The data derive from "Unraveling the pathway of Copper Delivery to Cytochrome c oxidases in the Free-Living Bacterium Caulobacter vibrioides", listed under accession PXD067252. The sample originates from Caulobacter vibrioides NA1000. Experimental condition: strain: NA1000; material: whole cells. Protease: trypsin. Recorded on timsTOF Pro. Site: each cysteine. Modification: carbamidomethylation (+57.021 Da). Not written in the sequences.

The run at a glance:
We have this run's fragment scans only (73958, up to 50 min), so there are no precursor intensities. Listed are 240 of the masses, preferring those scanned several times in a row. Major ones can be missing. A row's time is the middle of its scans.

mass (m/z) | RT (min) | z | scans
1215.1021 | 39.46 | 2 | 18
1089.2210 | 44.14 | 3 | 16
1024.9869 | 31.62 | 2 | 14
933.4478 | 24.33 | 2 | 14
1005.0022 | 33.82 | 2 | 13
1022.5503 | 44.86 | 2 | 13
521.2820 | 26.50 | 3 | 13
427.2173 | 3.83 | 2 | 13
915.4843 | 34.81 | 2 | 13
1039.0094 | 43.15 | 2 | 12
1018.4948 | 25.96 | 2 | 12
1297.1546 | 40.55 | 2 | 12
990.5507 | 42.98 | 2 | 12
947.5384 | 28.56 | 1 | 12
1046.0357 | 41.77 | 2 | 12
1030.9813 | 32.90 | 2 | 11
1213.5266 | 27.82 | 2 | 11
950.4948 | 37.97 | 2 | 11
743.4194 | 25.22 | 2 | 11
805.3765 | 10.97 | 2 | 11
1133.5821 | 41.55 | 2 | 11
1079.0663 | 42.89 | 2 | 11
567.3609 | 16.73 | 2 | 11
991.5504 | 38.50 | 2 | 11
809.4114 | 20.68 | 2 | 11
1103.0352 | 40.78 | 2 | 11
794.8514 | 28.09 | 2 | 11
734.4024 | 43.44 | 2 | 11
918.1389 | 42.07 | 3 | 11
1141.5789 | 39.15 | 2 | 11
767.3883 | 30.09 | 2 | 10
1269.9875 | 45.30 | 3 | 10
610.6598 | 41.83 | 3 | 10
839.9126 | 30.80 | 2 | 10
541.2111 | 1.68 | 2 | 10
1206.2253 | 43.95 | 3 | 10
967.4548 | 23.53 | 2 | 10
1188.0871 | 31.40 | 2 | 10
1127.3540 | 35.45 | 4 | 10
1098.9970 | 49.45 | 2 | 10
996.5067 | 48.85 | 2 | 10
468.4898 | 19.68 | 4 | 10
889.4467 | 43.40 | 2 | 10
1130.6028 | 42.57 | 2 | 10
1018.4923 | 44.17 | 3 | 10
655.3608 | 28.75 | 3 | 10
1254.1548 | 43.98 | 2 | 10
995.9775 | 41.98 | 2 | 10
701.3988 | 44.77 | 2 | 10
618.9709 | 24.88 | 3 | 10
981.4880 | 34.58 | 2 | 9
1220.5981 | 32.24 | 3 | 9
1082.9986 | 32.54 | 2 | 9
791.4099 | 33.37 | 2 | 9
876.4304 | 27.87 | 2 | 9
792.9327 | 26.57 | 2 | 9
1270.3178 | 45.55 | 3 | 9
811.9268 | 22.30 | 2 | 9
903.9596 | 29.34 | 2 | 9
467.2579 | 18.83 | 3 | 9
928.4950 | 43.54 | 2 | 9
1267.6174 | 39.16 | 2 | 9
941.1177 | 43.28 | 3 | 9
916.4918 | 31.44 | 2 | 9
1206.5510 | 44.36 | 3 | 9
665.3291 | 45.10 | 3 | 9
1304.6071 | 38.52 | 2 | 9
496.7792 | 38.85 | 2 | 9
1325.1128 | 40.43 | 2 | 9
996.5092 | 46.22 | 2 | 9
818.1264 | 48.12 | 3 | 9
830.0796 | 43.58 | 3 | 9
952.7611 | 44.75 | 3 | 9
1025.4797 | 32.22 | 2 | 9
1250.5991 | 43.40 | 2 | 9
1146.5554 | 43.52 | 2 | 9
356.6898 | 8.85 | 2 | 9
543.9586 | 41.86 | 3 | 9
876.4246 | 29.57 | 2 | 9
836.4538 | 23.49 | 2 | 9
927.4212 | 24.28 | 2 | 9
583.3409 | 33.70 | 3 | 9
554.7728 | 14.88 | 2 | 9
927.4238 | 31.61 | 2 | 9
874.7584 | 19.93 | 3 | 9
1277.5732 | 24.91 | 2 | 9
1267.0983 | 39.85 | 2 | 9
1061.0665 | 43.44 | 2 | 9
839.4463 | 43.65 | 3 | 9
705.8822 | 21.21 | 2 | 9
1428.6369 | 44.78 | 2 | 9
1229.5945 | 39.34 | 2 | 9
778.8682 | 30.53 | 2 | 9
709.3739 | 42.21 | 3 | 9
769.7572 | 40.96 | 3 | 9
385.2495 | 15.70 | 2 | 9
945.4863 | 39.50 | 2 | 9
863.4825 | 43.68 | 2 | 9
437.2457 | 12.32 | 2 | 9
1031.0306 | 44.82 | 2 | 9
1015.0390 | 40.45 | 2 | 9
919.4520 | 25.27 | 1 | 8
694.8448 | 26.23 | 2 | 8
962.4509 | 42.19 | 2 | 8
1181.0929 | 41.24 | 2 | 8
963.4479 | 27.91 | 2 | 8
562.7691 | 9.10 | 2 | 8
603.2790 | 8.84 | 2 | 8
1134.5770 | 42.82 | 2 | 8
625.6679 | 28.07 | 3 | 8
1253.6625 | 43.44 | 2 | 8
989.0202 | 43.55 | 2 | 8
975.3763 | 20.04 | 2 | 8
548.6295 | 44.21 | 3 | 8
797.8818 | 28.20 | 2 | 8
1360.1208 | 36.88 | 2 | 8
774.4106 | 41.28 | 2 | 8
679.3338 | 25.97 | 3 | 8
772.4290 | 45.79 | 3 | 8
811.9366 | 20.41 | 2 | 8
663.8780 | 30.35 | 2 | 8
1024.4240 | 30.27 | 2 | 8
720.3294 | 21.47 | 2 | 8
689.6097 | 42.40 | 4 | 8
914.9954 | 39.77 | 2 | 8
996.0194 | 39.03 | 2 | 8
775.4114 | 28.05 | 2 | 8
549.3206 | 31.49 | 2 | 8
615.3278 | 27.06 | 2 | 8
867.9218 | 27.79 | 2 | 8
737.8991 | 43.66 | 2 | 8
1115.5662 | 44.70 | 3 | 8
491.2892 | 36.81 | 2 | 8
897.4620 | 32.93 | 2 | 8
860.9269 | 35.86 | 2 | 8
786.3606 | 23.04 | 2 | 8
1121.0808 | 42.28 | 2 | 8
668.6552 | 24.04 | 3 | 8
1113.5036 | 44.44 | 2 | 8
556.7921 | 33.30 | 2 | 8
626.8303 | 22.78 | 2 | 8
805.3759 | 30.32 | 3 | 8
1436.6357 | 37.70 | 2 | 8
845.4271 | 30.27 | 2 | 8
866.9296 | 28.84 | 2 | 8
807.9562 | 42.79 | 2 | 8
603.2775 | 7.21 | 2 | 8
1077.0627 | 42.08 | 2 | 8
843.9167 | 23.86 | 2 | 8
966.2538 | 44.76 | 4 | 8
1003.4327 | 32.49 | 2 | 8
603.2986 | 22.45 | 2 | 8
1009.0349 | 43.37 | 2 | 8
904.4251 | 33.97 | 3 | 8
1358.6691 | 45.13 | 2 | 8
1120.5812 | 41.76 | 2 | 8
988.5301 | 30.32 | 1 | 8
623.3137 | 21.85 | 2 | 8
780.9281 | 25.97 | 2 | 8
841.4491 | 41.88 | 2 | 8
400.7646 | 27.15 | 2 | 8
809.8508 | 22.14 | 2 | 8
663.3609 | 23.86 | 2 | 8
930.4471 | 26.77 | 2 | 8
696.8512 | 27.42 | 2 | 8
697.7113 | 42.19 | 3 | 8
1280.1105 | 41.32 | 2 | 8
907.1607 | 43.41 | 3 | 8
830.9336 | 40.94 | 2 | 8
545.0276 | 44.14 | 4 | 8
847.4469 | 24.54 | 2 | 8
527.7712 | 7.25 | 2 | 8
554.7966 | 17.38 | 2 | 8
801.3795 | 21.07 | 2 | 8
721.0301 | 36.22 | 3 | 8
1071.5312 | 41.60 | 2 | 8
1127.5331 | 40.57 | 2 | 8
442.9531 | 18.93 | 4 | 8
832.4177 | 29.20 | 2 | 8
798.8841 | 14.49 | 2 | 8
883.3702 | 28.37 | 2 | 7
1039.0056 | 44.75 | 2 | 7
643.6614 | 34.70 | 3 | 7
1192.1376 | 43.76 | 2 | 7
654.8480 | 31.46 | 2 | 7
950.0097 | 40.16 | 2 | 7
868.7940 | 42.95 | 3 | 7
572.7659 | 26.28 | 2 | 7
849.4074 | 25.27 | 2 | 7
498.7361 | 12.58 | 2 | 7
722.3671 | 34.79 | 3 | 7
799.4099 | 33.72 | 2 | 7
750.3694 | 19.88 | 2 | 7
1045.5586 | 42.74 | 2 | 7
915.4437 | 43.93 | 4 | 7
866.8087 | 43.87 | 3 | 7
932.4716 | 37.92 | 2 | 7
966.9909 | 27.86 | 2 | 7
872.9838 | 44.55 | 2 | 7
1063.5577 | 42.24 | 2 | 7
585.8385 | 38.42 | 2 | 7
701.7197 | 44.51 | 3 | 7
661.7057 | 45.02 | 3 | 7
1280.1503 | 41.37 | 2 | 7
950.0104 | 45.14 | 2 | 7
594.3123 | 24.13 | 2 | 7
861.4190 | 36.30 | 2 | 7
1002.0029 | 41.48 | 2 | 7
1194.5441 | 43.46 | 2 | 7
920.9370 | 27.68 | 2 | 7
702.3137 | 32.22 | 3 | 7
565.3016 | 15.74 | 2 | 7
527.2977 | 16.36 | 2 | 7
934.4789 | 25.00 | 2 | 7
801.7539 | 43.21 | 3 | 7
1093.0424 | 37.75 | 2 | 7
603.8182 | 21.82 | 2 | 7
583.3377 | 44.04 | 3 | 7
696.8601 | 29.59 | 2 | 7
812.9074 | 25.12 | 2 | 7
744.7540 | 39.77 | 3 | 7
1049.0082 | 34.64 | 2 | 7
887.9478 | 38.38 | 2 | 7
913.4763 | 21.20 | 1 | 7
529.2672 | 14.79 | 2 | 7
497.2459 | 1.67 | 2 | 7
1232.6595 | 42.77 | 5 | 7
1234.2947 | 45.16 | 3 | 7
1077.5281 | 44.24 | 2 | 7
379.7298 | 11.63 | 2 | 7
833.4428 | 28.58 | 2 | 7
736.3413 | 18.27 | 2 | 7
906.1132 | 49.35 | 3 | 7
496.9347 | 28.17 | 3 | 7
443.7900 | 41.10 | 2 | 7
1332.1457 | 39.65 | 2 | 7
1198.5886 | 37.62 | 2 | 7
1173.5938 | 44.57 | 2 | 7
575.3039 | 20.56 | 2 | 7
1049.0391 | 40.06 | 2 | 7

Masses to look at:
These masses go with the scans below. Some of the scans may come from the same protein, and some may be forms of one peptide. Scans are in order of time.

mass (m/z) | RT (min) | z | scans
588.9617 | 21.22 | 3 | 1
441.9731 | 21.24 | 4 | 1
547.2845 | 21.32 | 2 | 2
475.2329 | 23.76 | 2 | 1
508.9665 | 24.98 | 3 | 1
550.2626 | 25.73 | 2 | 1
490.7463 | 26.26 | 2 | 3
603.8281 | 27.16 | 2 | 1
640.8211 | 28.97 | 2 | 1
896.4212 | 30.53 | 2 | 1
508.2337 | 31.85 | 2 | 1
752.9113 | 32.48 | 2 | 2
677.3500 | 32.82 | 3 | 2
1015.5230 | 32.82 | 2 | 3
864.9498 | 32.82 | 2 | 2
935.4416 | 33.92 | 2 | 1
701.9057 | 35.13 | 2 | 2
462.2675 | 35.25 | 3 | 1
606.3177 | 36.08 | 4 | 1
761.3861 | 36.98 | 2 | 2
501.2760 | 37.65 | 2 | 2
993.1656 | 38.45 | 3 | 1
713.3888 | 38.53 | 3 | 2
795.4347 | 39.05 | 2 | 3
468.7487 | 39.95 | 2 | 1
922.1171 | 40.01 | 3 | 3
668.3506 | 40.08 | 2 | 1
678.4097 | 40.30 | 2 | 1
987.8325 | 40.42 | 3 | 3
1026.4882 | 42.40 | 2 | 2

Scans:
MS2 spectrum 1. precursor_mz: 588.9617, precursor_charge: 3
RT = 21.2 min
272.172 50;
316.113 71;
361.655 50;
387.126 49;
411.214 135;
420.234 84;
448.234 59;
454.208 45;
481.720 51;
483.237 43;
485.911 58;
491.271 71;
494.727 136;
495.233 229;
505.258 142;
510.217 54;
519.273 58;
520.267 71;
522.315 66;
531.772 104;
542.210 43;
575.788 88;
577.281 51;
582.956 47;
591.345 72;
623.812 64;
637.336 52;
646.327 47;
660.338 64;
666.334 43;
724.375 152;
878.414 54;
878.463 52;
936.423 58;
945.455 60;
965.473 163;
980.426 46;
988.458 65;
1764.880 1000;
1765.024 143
What it could be:
#1 GPVGHAPSPSGPSDHLPR (prob. 99%)
From: Conserved hypothetical cytosolic protein (CCNA_00524, A0A0H3C5N5)
Annotation: 272.172 (y2), 522.315 (y4), 637.336 (y5), 724.375 (y6), 411.214 (y7++), 878.463 (y8), 965.473 (y9), 483.237 (y9++), 531.772 (y10++), 623.812 (y12++), 448.234 (b5), 519.273 (b6), 420.234 (a5), 491.271 (a6), 582.956 (prec-H2O+++), 1764.880 (prec)

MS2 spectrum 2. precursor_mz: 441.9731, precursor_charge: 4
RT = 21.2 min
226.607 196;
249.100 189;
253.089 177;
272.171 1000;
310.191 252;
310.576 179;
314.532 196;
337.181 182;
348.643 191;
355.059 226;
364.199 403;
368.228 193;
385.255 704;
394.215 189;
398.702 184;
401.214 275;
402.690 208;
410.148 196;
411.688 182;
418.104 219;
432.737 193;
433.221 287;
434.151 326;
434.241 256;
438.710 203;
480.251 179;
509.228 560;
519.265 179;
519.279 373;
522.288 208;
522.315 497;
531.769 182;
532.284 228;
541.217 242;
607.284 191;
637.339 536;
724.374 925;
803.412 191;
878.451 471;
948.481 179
Same neutral mass as scan 1, at another charge and at about the same time. The peaks in common include scan 1's b6, y2, y4, y5, y6, y8 and y10++.
What it could be:
#1 GPVGHAPSPSGPSDHLPR (prob. 90%)
From: Conserved hypothetical cytosolic protein (CCNA_00524, A0A0H3C5N5)
Annotation: 272.171 (y2), 385.255 (y3), 522.315 (y4), 637.339 (y5), 724.374 (y6), 878.451 (y8), 531.769 (y10++), 519.265 (b6), 368.228 (y3-NH3), 803.412 (y7-H2O)

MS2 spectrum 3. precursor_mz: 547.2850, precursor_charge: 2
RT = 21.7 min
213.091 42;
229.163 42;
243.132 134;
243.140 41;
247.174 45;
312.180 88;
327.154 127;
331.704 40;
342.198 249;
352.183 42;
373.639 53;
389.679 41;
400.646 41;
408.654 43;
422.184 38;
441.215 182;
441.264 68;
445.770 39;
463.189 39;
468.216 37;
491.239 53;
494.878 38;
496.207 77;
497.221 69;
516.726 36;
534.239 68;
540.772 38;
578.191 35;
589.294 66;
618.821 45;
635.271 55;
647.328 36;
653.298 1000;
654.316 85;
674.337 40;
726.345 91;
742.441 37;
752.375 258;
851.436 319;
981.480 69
What it could be:
#1 LEVVPDEHR (prob. 98%)
From: Uncharacterized protein (CCNA_02395, A0A0H3C9P1)
Annotation: 312.180 (y2), 441.215 (y3), 653.298 (y5), 327.154 (y5++), 752.375 (y6), 851.436 (y7), 243.132 (b2), 342.198 (b3), 441.264 (b4)

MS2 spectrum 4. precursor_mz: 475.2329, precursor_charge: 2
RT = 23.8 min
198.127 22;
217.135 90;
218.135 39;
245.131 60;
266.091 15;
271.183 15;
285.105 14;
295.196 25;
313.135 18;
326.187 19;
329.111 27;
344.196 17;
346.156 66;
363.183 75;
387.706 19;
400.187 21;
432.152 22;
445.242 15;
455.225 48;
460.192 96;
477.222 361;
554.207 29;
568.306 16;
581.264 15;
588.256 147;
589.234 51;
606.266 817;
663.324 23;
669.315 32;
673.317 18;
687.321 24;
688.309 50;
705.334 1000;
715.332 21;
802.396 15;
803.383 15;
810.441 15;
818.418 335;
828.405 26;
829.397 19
What it could be:
#1 MLVENGMR (prob. 99%)
From: ADP/GDP-polyphosphate phosphotransferase (ppk2, A0A0H3CBT8)
Annotation: 363.183 (y3), 477.222 (y4), 606.266 (y5), 705.334 (y6), 818.418 (y7), 245.131 (b2), 344.196 (b3), 346.156 (y3-NH3), 460.192 (y4-NH3), 588.256 (y5-H2O), 589.234 (y5-NH3), 687.321 (y6-H2O), 688.309 (y6-NH3), 326.187 (b3-H2O), 217.135 (a2), 432.152 (int. ENGM)

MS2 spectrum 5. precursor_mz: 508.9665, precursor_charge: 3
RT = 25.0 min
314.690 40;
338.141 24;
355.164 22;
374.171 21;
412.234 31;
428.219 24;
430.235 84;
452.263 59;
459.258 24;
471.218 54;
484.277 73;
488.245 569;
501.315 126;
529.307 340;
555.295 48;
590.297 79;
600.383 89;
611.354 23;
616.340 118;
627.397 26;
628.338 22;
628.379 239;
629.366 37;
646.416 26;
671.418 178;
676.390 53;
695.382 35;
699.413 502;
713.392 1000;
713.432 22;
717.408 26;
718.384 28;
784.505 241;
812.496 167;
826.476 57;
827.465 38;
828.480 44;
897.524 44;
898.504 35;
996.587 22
What it could be:
#1 RATTVVALPKPTDR (prob. 99%)
From: ADP/GDP-polyphosphate phosphotransferase (ppk2, A0A0H3CBT8)
Annotation: 488.245 (y4), 616.340 (y5), 713.392 (y6), 826.476 (y7), 996.587 (y9), 430.235 (b4), 529.307 (b5), 628.379 (b6), 314.690 (b6++), 699.413 (b7), 812.496 (b8), 471.218 (y4-NH3), 695.382 (y6-H2O), 611.354 (b6-NH3), 501.315 (a5), 600.383 (a6), 671.418 (a7), 784.505 (a8)

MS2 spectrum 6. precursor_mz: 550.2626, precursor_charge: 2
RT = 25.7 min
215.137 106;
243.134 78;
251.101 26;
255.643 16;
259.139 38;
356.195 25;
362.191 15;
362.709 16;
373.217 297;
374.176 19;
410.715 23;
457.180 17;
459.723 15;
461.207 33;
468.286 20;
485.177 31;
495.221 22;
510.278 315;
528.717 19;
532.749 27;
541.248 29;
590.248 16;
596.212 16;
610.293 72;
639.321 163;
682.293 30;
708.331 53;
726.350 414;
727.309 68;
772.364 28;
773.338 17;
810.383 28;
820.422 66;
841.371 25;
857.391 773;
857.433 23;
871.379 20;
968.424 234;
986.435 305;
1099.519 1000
What it could be:
#1 LEMSEHPTR (prob. 99%)
From: Magnesium and cobalt efflux protein corC-like protein (CCNA_00369, A0A0H3C5Q3)
Annotation: 373.217 (y3), 510.278 (y4), 255.643 (y4++), 639.321 (y5), 726.350 (y6), 857.391 (y7), 986.435 (y8), 243.134 (b2), 374.176 (b3), 461.207 (b4), 590.248 (b5), 727.309 (b6), 259.139 (y2-NH3), 356.195 (y3-NH3), 968.424 (y8-H2O), 215.137 (a2), 1099.519 (prec)

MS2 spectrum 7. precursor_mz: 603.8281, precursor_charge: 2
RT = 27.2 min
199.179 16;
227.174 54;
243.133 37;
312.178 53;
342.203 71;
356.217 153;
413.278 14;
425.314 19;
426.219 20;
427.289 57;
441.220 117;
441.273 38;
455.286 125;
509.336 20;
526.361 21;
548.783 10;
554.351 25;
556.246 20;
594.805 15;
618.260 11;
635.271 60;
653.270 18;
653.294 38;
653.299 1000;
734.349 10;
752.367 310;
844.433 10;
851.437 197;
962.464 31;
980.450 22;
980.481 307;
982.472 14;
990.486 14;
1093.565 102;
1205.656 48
Against scan 3, the neutral mass is about 113.09 Da heavier. Shared peaks include that scan's y2, y3, y5, y6 and y7. Moved by the same mass: scan 3's b2 to 356.217 (b3 here), b3 to 455.286 (b4 here), b4 to 554.351 (b5 here).
What it could be:
#1 ILEVVPDEHR (prob. 99%)
From: Uncharacterized protein (CCNA_02395, A0A0H3C9P1)
Annotation: 312.178 (y2), 441.220 (y3), 556.246 (y4), 653.299 (y5), 752.367 (y6), 851.437 (y7), 426.219 (y7++), 980.481 (y8), 1093.565 (y9), 227.174 (b2), 356.217 (b3), 455.286 (b4), 554.351 (b5), 962.464 (y8-H2O), 199.179 (a2), 427.289 (a4), 526.361 (a5), 243.133 (int. LE), 342.203 (int. LEV), 441.273 (int. LEVV)

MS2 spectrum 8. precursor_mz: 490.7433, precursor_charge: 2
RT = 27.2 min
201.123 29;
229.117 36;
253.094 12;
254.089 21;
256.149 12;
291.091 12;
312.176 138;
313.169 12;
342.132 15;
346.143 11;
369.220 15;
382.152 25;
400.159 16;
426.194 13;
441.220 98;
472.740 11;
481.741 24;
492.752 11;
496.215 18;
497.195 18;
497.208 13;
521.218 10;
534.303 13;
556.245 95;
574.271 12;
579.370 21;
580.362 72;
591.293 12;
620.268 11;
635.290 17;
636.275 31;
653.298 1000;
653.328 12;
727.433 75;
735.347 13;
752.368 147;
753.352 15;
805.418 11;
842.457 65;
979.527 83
Against scan 3, the neutral mass is about 113.08 Da lighter. Shared peaks include that scan's y2, y3, y5 and y6. Moved by the same mass: scan 3's b3 to 229.117 (b2 here).
What it could be:
#1 EVVPDEHR (prob. 99%)
From: Uncharacterized protein (CCNA_02395, A0A0H3C9P1)
Annotation: 312.176 (y2), 441.220 (y3), 556.245 (y4), 653.298 (y5), 752.368 (y6), 229.117 (b2), 635.290 (y5-H2O), 636.275 (y5-NH3), 201.123 (a2), 481.741 (prec-H2O++)

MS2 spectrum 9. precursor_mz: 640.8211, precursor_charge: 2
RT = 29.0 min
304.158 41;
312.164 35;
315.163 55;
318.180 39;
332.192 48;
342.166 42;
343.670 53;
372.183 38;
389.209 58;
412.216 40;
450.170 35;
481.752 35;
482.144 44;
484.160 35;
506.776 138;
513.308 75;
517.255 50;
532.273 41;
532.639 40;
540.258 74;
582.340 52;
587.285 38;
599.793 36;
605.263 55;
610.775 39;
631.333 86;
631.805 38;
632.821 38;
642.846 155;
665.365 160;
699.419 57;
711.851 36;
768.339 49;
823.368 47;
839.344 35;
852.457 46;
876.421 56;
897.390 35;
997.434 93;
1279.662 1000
What it could be:
#1 FAVSDACVVQGK (prob. 90%)
From: Molybdopterin-synthase adenylyltransferase (moeB, A0A0H3CDC0)
Annotation: 332.192 (y3), 876.421 (y8), 318.180 (b3), 315.163 (y3-NH3), 513.308 (y5-NH3), 631.805 (prec-H2O++)

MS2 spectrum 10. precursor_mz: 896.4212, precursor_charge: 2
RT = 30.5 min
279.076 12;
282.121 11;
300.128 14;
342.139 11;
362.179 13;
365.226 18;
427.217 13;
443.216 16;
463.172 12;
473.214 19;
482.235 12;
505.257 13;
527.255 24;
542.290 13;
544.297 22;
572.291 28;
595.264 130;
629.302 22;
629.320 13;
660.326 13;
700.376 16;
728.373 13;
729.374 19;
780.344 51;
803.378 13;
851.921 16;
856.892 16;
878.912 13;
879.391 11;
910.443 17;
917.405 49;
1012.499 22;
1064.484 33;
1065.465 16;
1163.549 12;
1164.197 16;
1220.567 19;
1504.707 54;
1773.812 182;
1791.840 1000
What it could be:
#1 WTGQVGVFHGQPCYR (prob. 99%)
From: Molybdopterin-synthase adenylyltransferase (moeB, A0A0H3CDC0)
Annotation: 595.264 (y4), 780.344 (y6), 917.405 (y7), 1064.484 (y8), 1163.549 (y9), 1220.567 (y10), 660.326 (y11++), 1504.707 (y13), 803.378 (y14++), 473.214 (b4), 572.291 (b5), 629.302 (b6), 728.373 (b7), 1012.499 (b9), 700.376 (a7), 1791.840 (prec)

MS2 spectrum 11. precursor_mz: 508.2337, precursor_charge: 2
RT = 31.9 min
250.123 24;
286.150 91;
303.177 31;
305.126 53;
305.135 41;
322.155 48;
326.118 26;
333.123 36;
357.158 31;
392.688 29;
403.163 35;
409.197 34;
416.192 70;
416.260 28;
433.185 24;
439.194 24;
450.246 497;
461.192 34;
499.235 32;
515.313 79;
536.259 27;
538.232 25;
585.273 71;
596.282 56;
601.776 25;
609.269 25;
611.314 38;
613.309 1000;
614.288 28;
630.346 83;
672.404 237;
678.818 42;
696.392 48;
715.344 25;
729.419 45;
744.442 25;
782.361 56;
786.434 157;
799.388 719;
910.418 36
What it could be:
#1 SEWYFQR (prob. 99%)
From: ADP/GDP-polyphosphate phosphotransferase (ppk2, A0A0H3CBT8)
Annotation: 303.177 (y2), 450.246 (y3), 613.309 (y4), 799.388 (y5), 403.163 (b3), 286.150 (y2-NH3), 596.282 (y4-NH3), 782.361 (y5-NH3), 910.418 (y6-H2O), 499.235 (prec-H2O++), 439.194 (int. YFQ)

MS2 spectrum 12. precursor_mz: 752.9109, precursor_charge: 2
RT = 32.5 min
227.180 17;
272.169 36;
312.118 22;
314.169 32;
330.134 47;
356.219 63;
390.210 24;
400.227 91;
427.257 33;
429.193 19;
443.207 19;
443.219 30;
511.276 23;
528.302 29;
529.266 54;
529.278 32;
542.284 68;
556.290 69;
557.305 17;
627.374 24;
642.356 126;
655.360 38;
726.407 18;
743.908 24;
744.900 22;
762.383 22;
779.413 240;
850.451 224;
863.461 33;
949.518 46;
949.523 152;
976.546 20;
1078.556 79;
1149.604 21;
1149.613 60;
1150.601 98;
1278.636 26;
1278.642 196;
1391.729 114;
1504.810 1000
What it could be:
#1 LLEAEVAHLEQPR (prob. 99%)
From: Cell division protein FtsL (ftsL, A0A0H3CB25)
Annotation: 272.169 (y2), 400.227 (y3), 529.278 (y4), 642.356 (y5), 779.413 (y6), 390.210 (y6++), 850.451 (y7), 949.523 (y8), 1078.556 (y9), 1149.604 (y10), 1278.642 (y11), 1391.729 (y12), 227.180 (b2), 356.219 (b3), 427.257 (b4), 556.290 (b5), 655.360 (b6), 726.407 (b7), 863.461 (b8), 976.546 (b9), 762.383 (y6-NH3), 528.302 (a5), 627.374 (a6), 743.908 (prec-H2O++), 1504.810 (prec), 314.169 (int. LEA)

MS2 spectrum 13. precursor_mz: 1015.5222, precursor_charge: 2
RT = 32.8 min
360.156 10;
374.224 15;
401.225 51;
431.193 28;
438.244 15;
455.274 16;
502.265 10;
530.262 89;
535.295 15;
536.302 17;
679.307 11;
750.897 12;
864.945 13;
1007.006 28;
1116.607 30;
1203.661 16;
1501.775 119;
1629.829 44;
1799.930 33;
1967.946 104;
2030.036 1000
What it could be:
#1 MVAVEPEASPVLSGGAPGPHK (prob. 90%)
From: cysteine synthase (CCNA_03740, A0A0H3CE62)
Annotation: 438.244 (y4), 535.295 (y5), 1116.607 (y12), 1203.661 (y13), 750.897 (y16++), 1629.829 (y17), 864.945 (y18++), 1799.930 (y19), 401.225 (b4), 530.262 (b5), 502.265 (a5), 1007.006 (prec-NH3++), 2030.036 (prec)

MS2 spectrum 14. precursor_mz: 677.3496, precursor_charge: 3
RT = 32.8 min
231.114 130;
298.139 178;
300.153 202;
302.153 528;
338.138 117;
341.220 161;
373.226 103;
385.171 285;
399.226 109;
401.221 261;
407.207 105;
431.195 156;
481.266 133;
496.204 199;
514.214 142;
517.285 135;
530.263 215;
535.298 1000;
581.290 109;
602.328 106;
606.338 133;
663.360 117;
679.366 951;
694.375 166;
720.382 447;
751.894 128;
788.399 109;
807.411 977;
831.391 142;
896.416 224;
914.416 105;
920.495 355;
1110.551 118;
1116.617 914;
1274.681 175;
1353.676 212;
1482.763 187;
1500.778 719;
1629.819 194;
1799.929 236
The same neutral mass as scan 13, at another charge and at about the same time. Recurring here: scan 13's b4, b5, y5, y12, y17 and y19.
What it could be:
#1 MVAVEPEASPVLSGGAPGPHK (prob. 99%)
From: cysteine synthase (CCNA_03740, A0A0H3CE62)
Annotation: 535.298 (y5), 606.338 (y6), 663.360 (y7), 720.382 (y8), 807.411 (y9), 920.495 (y10), 1116.617 (y12), 602.328 (y13++), 1274.681 (y14), 1500.778 (y16), 1629.819 (y17), 1799.929 (y19), 231.114 (b2), 302.153 (b3), 401.221 (b4), 530.263 (b5), 1110.551 (b11), 1482.763 (y16-H2O), 896.416 (b9-H2O), 373.226 (a4), 298.139 (int. PEA), 300.153 (int. AVE), 385.171 (int. PEAS), 399.226 (int. VAVE), 581.290 (int. PEASPV)

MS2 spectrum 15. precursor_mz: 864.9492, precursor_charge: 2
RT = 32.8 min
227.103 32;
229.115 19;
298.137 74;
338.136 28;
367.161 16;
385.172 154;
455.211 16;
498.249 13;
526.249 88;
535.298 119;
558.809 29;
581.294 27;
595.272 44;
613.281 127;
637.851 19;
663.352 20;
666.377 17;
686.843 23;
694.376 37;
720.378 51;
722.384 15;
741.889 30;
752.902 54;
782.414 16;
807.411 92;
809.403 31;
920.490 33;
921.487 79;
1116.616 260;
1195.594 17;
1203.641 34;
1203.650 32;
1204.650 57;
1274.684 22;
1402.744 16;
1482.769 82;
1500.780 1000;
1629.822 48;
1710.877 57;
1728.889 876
Against scan 14, this peptide measures about 301.14 Da lighter. Recurring here: that scan's y7, y8, y9, y10, y12, y14, y16 and y17. Moved by the same mass: scan 14's b5 to 229.115 (b2 here), b11 to 809.403 (b8 here).
What it could be:
#1 VEPEASPVLSGGAPGPHK (prob. 99%)
From: cysteine synthase (CCNA_03740, A0A0H3CE62)
Annotation: 535.298 (y5), 663.352 (y7), 720.378 (y8), 807.411 (y9), 920.490 (y10), 1116.616 (y12), 558.809 (y12++), 1203.650 (y13), 1274.684 (y14), 637.851 (y14++), 1500.780 (y16), 1629.822 (y17), 229.115 (b2), 455.211 (b4), 526.249 (b5), 613.281 (b6), 809.403 (b8), 1482.769 (y16-H2O), 741.889 (y16-H2O++), 595.272 (b6-H2O), 1728.889 (prec), 227.103 (int. EP), 298.137 (int. PEA), 385.172 (int. PEAS), 581.294 (int. PEASPV)

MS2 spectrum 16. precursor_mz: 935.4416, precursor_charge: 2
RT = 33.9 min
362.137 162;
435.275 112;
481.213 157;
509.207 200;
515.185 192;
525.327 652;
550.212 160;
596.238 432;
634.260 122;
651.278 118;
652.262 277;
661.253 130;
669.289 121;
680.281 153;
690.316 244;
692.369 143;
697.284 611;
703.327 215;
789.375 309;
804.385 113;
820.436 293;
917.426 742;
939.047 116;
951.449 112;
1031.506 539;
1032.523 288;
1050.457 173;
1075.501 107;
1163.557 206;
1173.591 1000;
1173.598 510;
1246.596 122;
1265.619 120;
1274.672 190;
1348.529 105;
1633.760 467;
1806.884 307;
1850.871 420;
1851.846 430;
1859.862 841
What it could be:
#1 VM[Oxidation]DFSTPQQQEQFLR (prob. 99%)
From: ADP/GDP-polyphosphate phosphotransferase (ppk2, A0A0H3CBT8)
Annotation: 435.275 (y3), 692.369 (y5), 820.436 (y6), 1173.598 (y9), 1274.672 (y10), 362.137 (b3), 509.207 (b4), 596.238 (b5), 697.284 (b6), 1050.457 (b9), 481.213 (a4), 669.289 (a6)

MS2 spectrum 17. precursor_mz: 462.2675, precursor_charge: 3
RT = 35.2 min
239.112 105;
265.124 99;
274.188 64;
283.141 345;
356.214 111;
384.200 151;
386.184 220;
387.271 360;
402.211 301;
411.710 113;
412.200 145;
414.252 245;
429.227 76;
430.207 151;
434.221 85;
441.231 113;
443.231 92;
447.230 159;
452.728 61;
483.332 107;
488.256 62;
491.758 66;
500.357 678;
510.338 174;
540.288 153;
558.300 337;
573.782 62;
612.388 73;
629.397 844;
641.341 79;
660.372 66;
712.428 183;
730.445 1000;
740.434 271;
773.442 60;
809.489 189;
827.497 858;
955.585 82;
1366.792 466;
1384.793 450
What it could be:
#1 QAT[Dehydrated]FKPTELLVR (prob. 80%)
From: Uncharacterized protein (CCNA_03941, A0A0H3IZC6), if the peptide is right
Annotation: 274.188 (y2), 387.271 (y3), 500.357 (y4), 629.397 (y5), 730.445 (y6), 827.497 (y7), 414.252 (y7++), 955.585 (y8), 283.141 (b3), 430.207 (b4), 558.300 (b5), 443.231 (b8++), 483.332 (y4-NH3), 712.428 (y6-H2O), 809.489 (y7-H2O), 412.200 (b4-H2O), 540.288 (b5-H2O), 434.221 (b8-H2O++), 402.211 (a4), 1384.793 (prec), 441.231 (int. PTEL)

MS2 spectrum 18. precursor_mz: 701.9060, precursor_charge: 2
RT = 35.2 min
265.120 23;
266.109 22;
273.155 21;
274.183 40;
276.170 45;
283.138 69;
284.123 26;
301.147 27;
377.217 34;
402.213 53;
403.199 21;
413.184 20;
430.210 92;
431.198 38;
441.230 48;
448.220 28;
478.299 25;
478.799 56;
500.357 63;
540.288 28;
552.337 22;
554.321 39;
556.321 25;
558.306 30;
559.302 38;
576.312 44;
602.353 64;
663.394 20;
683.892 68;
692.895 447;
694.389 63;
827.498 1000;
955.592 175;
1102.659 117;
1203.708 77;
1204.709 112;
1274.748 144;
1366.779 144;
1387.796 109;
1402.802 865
What it could be:
#1 QATFKPTELLVR (prob. 99%)
From: Uncharacterized protein (CCNA_03941, A0A0H3IZC6)
Annotation: 274.183 (y2), 500.357 (y4), 827.498 (y7), 955.592 (y8), 478.299 (y8++), 1102.659 (y9), 1203.708 (y10), 602.353 (y10++), 1274.748 (y11), 301.147 (b3), 448.220 (b4), 576.312 (b5), 283.138 (b3-H2O), 284.123 (b3-NH3), 430.210 (b4-H2O), 431.198 (b4-NH3), 558.306 (b5-H2O), 273.155 (a3), 692.895 (prec-H2O++), 1402.802 (prec), 276.170 (int. FK), 377.217 (int. TFK), 554.321 (int. PTELL), 1204.709 (y10 13C)

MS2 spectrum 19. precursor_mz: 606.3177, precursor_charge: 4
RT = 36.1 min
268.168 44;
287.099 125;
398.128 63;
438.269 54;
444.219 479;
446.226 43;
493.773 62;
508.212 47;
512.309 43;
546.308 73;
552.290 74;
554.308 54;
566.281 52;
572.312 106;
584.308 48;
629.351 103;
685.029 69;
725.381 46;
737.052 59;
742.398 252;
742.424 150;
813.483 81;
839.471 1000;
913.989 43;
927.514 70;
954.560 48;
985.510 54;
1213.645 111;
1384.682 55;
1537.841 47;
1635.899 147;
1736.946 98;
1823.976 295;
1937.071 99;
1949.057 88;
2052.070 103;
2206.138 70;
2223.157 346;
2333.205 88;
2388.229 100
What it could be:
#1 AQGNDLSTPRPDLAFPGLKPGDR (prob. 99%)
From: DUF2237 domain-containing protein (CCNA_03775, A0A0H3CD39)
Annotation: 444.219 (y4), 572.312 (y5), 742.424 (y7), 839.471 (y8), 493.773 (y9++), 1635.899 (y15), 1736.946 (y16), 1823.976 (y17), 1937.071 (y18), 2052.070 (y19), 2223.157 (y21), 554.308 (y5-H2O), 725.381 (y7-NH3), 2206.138 (y21-NH3), 2333.205 (y22-H2O), 268.168 (int. PGL), 287.099 (int. GND)

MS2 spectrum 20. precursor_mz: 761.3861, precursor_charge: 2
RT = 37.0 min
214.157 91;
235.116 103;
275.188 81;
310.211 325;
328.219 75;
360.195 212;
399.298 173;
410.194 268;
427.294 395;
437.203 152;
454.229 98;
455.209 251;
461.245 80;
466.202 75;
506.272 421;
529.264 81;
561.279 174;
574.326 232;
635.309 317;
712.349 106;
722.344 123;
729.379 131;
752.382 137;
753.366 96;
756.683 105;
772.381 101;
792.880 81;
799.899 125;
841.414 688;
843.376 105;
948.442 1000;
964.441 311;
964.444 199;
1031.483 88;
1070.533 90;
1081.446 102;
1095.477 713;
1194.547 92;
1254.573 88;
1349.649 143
What it could be:
#1 LTLVM[Oxidation]PESMSIER (prob. 90%)
From: cysteine synthase (CCNA_03740, A0A0H3CE62)
Annotation: 635.309 (y5), 722.344 (y6), 948.442 (y8), 1095.477 (y9), 1194.547 (y10), 328.219 (b3), 427.294 (b4), 574.326 (b5), 1031.483 (y9-CH4SO), 310.211 (b3-H2O), 399.298 (a4), 752.382 (prec-H2O++), 360.195 (int. LVM[Oxidation]), 461.245 (int. TLVM[Oxidation])

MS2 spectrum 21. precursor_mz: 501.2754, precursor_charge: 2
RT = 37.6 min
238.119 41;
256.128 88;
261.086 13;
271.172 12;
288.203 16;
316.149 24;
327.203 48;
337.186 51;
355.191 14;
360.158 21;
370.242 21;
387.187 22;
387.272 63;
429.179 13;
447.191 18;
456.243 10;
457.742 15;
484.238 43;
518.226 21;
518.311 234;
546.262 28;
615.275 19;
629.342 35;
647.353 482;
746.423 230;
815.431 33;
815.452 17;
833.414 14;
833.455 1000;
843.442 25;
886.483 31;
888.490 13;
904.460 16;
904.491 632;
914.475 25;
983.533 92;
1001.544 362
What it could be:
#1 PASVEMVLR (prob. 99%)
From: Uncharacterized protein (CCNA_02395, A0A0H3C9P1)
Annotation: 288.203 (y2), 387.272 (y3), 518.311 (y4), 647.353 (y5), 746.423 (y6), 833.455 (y7), 904.491 (y8), 256.128 (b3), 484.238 (b5), 615.275 (b6), 271.172 (y2-NH3), 370.242 (y3-NH3), 629.342 (y5-H2O), 815.452 (y7-H2O), 886.483 (y8-H2O), 238.119 (b3-H2O), 337.186 (b4-H2O), 456.243 (a5), 1001.544 (prec), 316.149 (int. SVE), 360.158 (int. VEM), 387.187 (int. ASVE), 447.191 (int. SVEM)

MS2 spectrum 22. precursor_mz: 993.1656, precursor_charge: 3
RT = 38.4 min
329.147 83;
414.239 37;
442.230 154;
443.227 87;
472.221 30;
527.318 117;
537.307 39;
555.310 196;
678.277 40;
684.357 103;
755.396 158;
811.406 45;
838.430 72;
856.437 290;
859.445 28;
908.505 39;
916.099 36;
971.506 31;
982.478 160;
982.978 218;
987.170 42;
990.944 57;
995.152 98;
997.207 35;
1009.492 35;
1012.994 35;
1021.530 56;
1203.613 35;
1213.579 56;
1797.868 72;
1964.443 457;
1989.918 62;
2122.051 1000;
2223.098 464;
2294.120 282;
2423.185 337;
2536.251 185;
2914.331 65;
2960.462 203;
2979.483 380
What it could be:
#1 AQELIEATPGAVM[Oxidation]PQQFENSANPLIHR (prob. 90%)
From: cysteine synthase (CCNA_03740, A0A0H3CE62)
Annotation: 1797.868 (y15), 1012.994 (y18++), 2122.051 (y19), 2223.098 (y20), 2294.120 (y21), 2423.185 (y22), 2536.251 (y23), 329.147 (b3), 442.230 (b4), 555.310 (b5), 684.357 (b6), 755.396 (b7), 856.437 (b8), 537.307 (b5-H2O), 838.430 (b8-H2O), 527.318 (a5), 987.170 (prec-H2O+++), 472.221 (int. VM[Oxidation]PQ)

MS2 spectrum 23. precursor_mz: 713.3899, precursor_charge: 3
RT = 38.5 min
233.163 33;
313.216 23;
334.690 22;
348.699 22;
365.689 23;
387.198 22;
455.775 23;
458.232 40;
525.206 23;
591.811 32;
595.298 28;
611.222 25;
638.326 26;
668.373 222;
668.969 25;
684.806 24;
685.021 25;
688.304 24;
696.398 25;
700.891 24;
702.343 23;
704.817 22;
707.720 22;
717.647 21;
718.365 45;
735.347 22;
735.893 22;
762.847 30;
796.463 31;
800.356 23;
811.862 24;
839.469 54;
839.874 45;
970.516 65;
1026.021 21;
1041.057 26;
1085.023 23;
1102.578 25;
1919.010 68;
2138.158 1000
What it could be:
#1 RIEQLAQMMQLKPIAPDR (prob. 90%)
From: Cell division protein FtsL (ftsL, A0A0H3CB25)
Annotation: 387.198 (y3), 458.232 (y4), 668.373 (y6), 334.690 (y6++), 796.463 (y7), 839.469 (b7), 970.516 (b8), 735.893 (b12++), 707.720 (prec-NH3+++), 2138.158 (prec)

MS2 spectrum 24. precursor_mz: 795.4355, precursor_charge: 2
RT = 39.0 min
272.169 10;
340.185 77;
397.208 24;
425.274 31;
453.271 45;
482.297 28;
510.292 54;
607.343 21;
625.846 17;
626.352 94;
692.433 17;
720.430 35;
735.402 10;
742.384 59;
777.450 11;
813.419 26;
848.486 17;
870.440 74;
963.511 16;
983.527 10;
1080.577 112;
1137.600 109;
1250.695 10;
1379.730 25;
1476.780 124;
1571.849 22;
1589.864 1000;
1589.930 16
What it could be: unassigned
Some peaks fit a peptide that may have been co-isolated: LPELGPIGANGLANPR (2+, m/z 794.94): 272.169 (y2), 340.185 (b3), 453.271 (b4), 510.292 (b5), 607.343 (b6), 720.430 (b7), 777.450 (b8), 848.486 (b9)

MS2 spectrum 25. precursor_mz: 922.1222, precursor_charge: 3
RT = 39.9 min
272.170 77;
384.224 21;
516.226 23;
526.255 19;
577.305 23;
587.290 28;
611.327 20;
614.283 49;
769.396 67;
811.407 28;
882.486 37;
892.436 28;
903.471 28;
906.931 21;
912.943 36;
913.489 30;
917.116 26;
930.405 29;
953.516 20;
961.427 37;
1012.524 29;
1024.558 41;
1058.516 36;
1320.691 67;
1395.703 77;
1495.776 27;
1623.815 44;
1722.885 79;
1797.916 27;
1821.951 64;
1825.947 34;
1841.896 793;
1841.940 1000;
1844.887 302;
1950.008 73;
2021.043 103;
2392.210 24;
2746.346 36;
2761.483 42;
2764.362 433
What it could be:
#1 WGEELEAGAVVESSPAQAALASDIAHR (prob. 90%)
From: Conserved hypothetical cytosolic protein (CCNA_00524, A0A0H3C5N5)
Annotation: 611.327 (y5), 769.396 (y7), 882.486 (y8), 953.516 (y9), 1024.558 (y10), 1320.691 (y13), 1623.815 (y16), 1722.885 (y17), 1821.951 (y18), 1950.008 (y20), 2021.043 (y21), 2392.210 (y24), 2764.362 (prec)

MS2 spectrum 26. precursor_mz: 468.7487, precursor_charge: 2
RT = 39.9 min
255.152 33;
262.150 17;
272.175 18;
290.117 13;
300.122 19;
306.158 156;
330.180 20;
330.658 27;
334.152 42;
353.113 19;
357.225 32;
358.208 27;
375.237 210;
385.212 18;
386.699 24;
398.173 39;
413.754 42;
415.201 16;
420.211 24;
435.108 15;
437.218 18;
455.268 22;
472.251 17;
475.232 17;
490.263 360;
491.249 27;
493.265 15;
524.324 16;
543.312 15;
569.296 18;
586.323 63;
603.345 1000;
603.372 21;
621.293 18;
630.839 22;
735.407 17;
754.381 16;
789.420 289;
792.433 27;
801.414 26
What it could be:
#1 FWLDISR (prob. 99%)
From: ADP/GDP-polyphosphate phosphotransferase (ppk2, A0A0H3CBT8)
Annotation: 262.150 (y2), 375.237 (y3), 490.263 (y4), 603.345 (y5), 789.420 (y6), 334.152 (b2), 357.225 (y3-H2O), 358.208 (y3-NH3), 472.251 (y4-H2O), 586.323 (y5-NH3), 386.699 (y6-NH3++), 306.158 (a2)

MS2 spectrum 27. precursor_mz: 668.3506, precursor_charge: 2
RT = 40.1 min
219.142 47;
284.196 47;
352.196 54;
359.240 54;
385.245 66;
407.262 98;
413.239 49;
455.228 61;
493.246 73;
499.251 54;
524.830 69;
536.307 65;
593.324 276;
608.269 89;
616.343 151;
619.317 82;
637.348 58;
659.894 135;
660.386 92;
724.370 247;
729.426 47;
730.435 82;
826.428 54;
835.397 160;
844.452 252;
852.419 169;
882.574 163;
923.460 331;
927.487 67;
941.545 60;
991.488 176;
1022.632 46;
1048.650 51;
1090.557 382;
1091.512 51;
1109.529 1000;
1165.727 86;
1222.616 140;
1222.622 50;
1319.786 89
What it could be:
#1 LIGEAQMGELFK (prob. 99%)
From: Conserved hypothetical cytosolic protein (CCNA_00524, A0A0H3C5N5)
Annotation: 407.262 (y3), 536.307 (y4), 593.324 (y5), 724.370 (y6), 852.419 (y7), 923.460 (y8), 1109.529 (y10), 1222.616 (y11), 284.196 (b3), 413.239 (b4), 835.397 (y7-NH3), 1091.512 (y10-H2O), 385.245 (a4)

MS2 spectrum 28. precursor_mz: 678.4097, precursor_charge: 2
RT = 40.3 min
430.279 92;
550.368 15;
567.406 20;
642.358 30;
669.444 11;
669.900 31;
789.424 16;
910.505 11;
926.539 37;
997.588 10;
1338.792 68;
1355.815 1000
What it could be:
#1 RLALIFPDAIAR (prob. 90%)
From: Magnesium and cobalt efflux protein corC-like protein (CCNA_00369, A0A0H3C5Q3)
Annotation: 430.279 (y4), 642.358 (y6), 789.424 (y7), 567.406 (b5), 926.539 (b8), 997.588 (b9), 550.368 (b5-NH3), 669.900 (prec-NH3++), 1355.815 (prec)

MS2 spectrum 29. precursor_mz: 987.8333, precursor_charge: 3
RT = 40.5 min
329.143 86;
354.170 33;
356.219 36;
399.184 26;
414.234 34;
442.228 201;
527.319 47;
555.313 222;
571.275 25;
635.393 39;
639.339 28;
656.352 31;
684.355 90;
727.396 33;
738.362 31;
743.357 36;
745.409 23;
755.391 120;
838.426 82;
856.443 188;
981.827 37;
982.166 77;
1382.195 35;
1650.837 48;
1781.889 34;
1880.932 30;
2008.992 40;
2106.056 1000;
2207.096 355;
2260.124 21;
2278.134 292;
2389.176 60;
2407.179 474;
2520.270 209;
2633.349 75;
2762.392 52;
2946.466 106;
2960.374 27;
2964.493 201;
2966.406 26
Against scan 22, this peptide measures about 16.00 Da lighter. The peaks in common include scan 22's b3, b4, b5, b6, b7 and b8. Moved by the same mass: that scan's y15 to 1781.889, y19 to 2106.056, y20 to 2207.096, y21 to 2278.134, y22 to 2407.179.
What it could be:
#1 AQELIEATPGAVMPQQFENSANPLIHR (prob. 90%)
From: cysteine synthase (CCNA_03740, A0A0H3CE62)
Annotation: 635.393 (y5), 1650.837 (y14), 1781.889 (y15), 1880.932 (y16), 2008.992 (y18), 2106.056 (y19), 2207.096 (y20), 2278.134 (y21), 2407.179 (y22), 2520.270 (y23), 2633.349 (y24), 2762.392 (y25), 329.143 (b3), 442.228 (b4), 555.313 (b5), 684.355 (b6), 755.391 (b7), 856.443 (b8), 2260.124 (y21-H2O), 2389.176 (y22-H2O), 738.362 (b7-NH3), 838.426 (b8-H2O), 414.234 (a4), 527.319 (a5), 727.396 (a7), 981.827 (prec-H2O+++), 982.166 (prec-NH3+++), 356.219 (int. ELI), 399.184 (int. EATP)

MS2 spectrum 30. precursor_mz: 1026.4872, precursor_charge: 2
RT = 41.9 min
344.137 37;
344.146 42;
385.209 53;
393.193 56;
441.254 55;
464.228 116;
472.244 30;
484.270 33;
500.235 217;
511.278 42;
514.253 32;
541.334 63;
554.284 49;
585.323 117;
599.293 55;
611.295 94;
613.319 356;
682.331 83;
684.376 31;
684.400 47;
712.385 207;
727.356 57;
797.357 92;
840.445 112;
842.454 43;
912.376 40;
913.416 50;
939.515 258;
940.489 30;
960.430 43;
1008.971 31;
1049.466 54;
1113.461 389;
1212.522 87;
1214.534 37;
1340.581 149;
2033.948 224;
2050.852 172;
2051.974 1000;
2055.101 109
What it could be:
#1 GVIDDIVQVSNDDAFAM[Oxidation]AR (prob. 99%)
From: cysteine synthase (CCNA_03740, A0A0H3CE62)
Annotation: 393.193 (y3), 464.228 (y4), 611.295 (y5), 682.331 (y6), 797.357 (y7), 912.376 (y8), 1113.461 (y10), 1212.522 (y11), 1340.581 (y12), 385.209 (b4), 500.235 (b5), 613.319 (b6), 712.385 (b7), 840.445 (b8), 939.515 (b9), 1049.466 (y10-CH4SO), 585.323 (a6), 2051.974 (prec), 344.146 (int. IDD)

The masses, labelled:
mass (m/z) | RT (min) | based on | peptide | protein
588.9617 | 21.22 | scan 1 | GPVGHAPSPSGPSDHLPR | Conserved hypothetical cytosolic protein (A0A0H3C5N5)
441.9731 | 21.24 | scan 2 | GPVGHAPSPSGPSDHLPR | Conserved hypothetical cytosolic protein (A0A0H3C5N5)
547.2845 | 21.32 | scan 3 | LEVVPDEHR | Uncharacterized protein (A0A0H3C9P1)
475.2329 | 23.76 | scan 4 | MLVENGMR | ppk2
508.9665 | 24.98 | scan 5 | RATTVVALPKPTDR | ppk2
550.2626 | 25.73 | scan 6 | LEMSEHPTR | Magnesium and cobalt efflux protein corC-like protein (A0A0H3C5Q3)
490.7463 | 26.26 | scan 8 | EVVPDEHR | Uncharacterized protein (A0A0H3C9P1)
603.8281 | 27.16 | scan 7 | ILEVVPDEHR | Uncharacterized protein (A0A0H3C9P1)
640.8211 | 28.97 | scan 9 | FAVSDACVVQGK | moeB
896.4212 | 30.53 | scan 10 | WTGQVGVFHGQPCYR | moeB
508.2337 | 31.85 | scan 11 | SEWYFQR | ppk2
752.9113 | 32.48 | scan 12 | LLEAEVAHLEQPR | ftsL
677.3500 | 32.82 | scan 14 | MVAVEPEASPVLSGGAPGPHK | cysteine synthase (A0A0H3CE62)
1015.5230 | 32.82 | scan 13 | MVAVEPEASPVLSGGAPGPHK | cysteine synthase (A0A0H3CE62)
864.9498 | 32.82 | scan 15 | VEPEASPVLSGGAPGPHK | cysteine synthase (A0A0H3CE62)
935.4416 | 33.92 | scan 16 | VM[Oxidation]DFSTPQQQEQFLR | ppk2
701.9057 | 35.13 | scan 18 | QATFKPTELLVR | Uncharacterized protein (A0A0H3IZC6)
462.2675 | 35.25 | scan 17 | QAT[Dehydrated]FKPTELLVR (uncertain) | Uncharacterized protein (A0A0H3IZC6), if the peptide is right
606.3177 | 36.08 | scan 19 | AQGNDLSTPRPDLAFPGLKPGDR | DUF2237 domain-containing protein (A0A0H3CD39)
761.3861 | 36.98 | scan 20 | LTLVM[Oxidation]PESMSIER | cysteine synthase (A0A0H3CE62)
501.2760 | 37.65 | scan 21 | PASVEMVLR | Uncharacterized protein (A0A0H3C9P1)
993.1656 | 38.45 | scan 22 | AQELIEATPGAVM[Oxidation]PQQFENSANPLIHR | cysteine synthase (A0A0H3CE62)
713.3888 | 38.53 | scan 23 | RIEQLAQMMQLKPIAPDR | ftsL
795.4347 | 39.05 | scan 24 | not assigned | -
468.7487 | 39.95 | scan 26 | FWLDISR | ppk2
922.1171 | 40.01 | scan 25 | WGEELEAGAVVESSPAQAALASDIAHR | Conserved hypothetical cytosolic protein (A0A0H3C5N5)
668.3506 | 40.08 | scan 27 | LIGEAQMGELFK | Conserved hypothetical cytosolic protein (A0A0H3C5N5)
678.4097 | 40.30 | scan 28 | RLALIFPDAIAR | Magnesium and cobalt efflux protein corC-like protein (A0A0H3C5Q3)
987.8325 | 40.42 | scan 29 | AQELIEATPGAVMPQQFENSANPLIHR | cysteine synthase (A0A0H3CE62)
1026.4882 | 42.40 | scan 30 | GVIDDIVQVSNDDAFAM[Oxidation]AR | cysteine synthase (A0A0H3CE62)

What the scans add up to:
- Scans 1, 2, 25 and 27: 3 peptides of Conserved hypothetical cytosolic protein (CCNA_00524, A0A0H3C5N5). These scans cover residues 197-241 and 345-356 of its 374 residues.
- Scans 3, 7, 8 and 21: 4 peptides of Uncharacterized protein (CCNA_02395, A0A0H3C9P1). These scans cover residues 7-15 and 38-47 of its 109 residues.
- Scans 4, 5, 11, 16 and 26: 5 peptides of ADP/GDP-polyphosphate phosphotransferase (ppk2, A0A0H3CBT8). These scans cover residues 58-71, 74-80, 107-121, 129-136 and 140-146 of its 253 residues.
- Scans 6 and 28: 2 peptides of Magnesium and cobalt efflux protein corC-like protein (CCNA_00369, A0A0H3C5Q3). These scans cover residues 49-57 and 126-137 of its 437 residues.
- Scans 9 and 10: 2 peptides of Molybdopterin-synthase adenylyltransferase (moeB, A0A0H3CDC0). These scans cover residues 135-146 and 156-170 of its 245 residues.
- Scans 12 and 23: 2 peptides of Cell division protein FtsL (ftsL, A0A0H3CB25). These scans cover residues 62-92 of its 147 residues.
- Scans 13, 14, 15, 20, 22, 29 and 30: 5 peptides of cysteine synthase (CCNA_03740, A0A0H3CE62). These scans cover residues 110-122, 149-175, 219-239 and 255-273 of its 328 residues.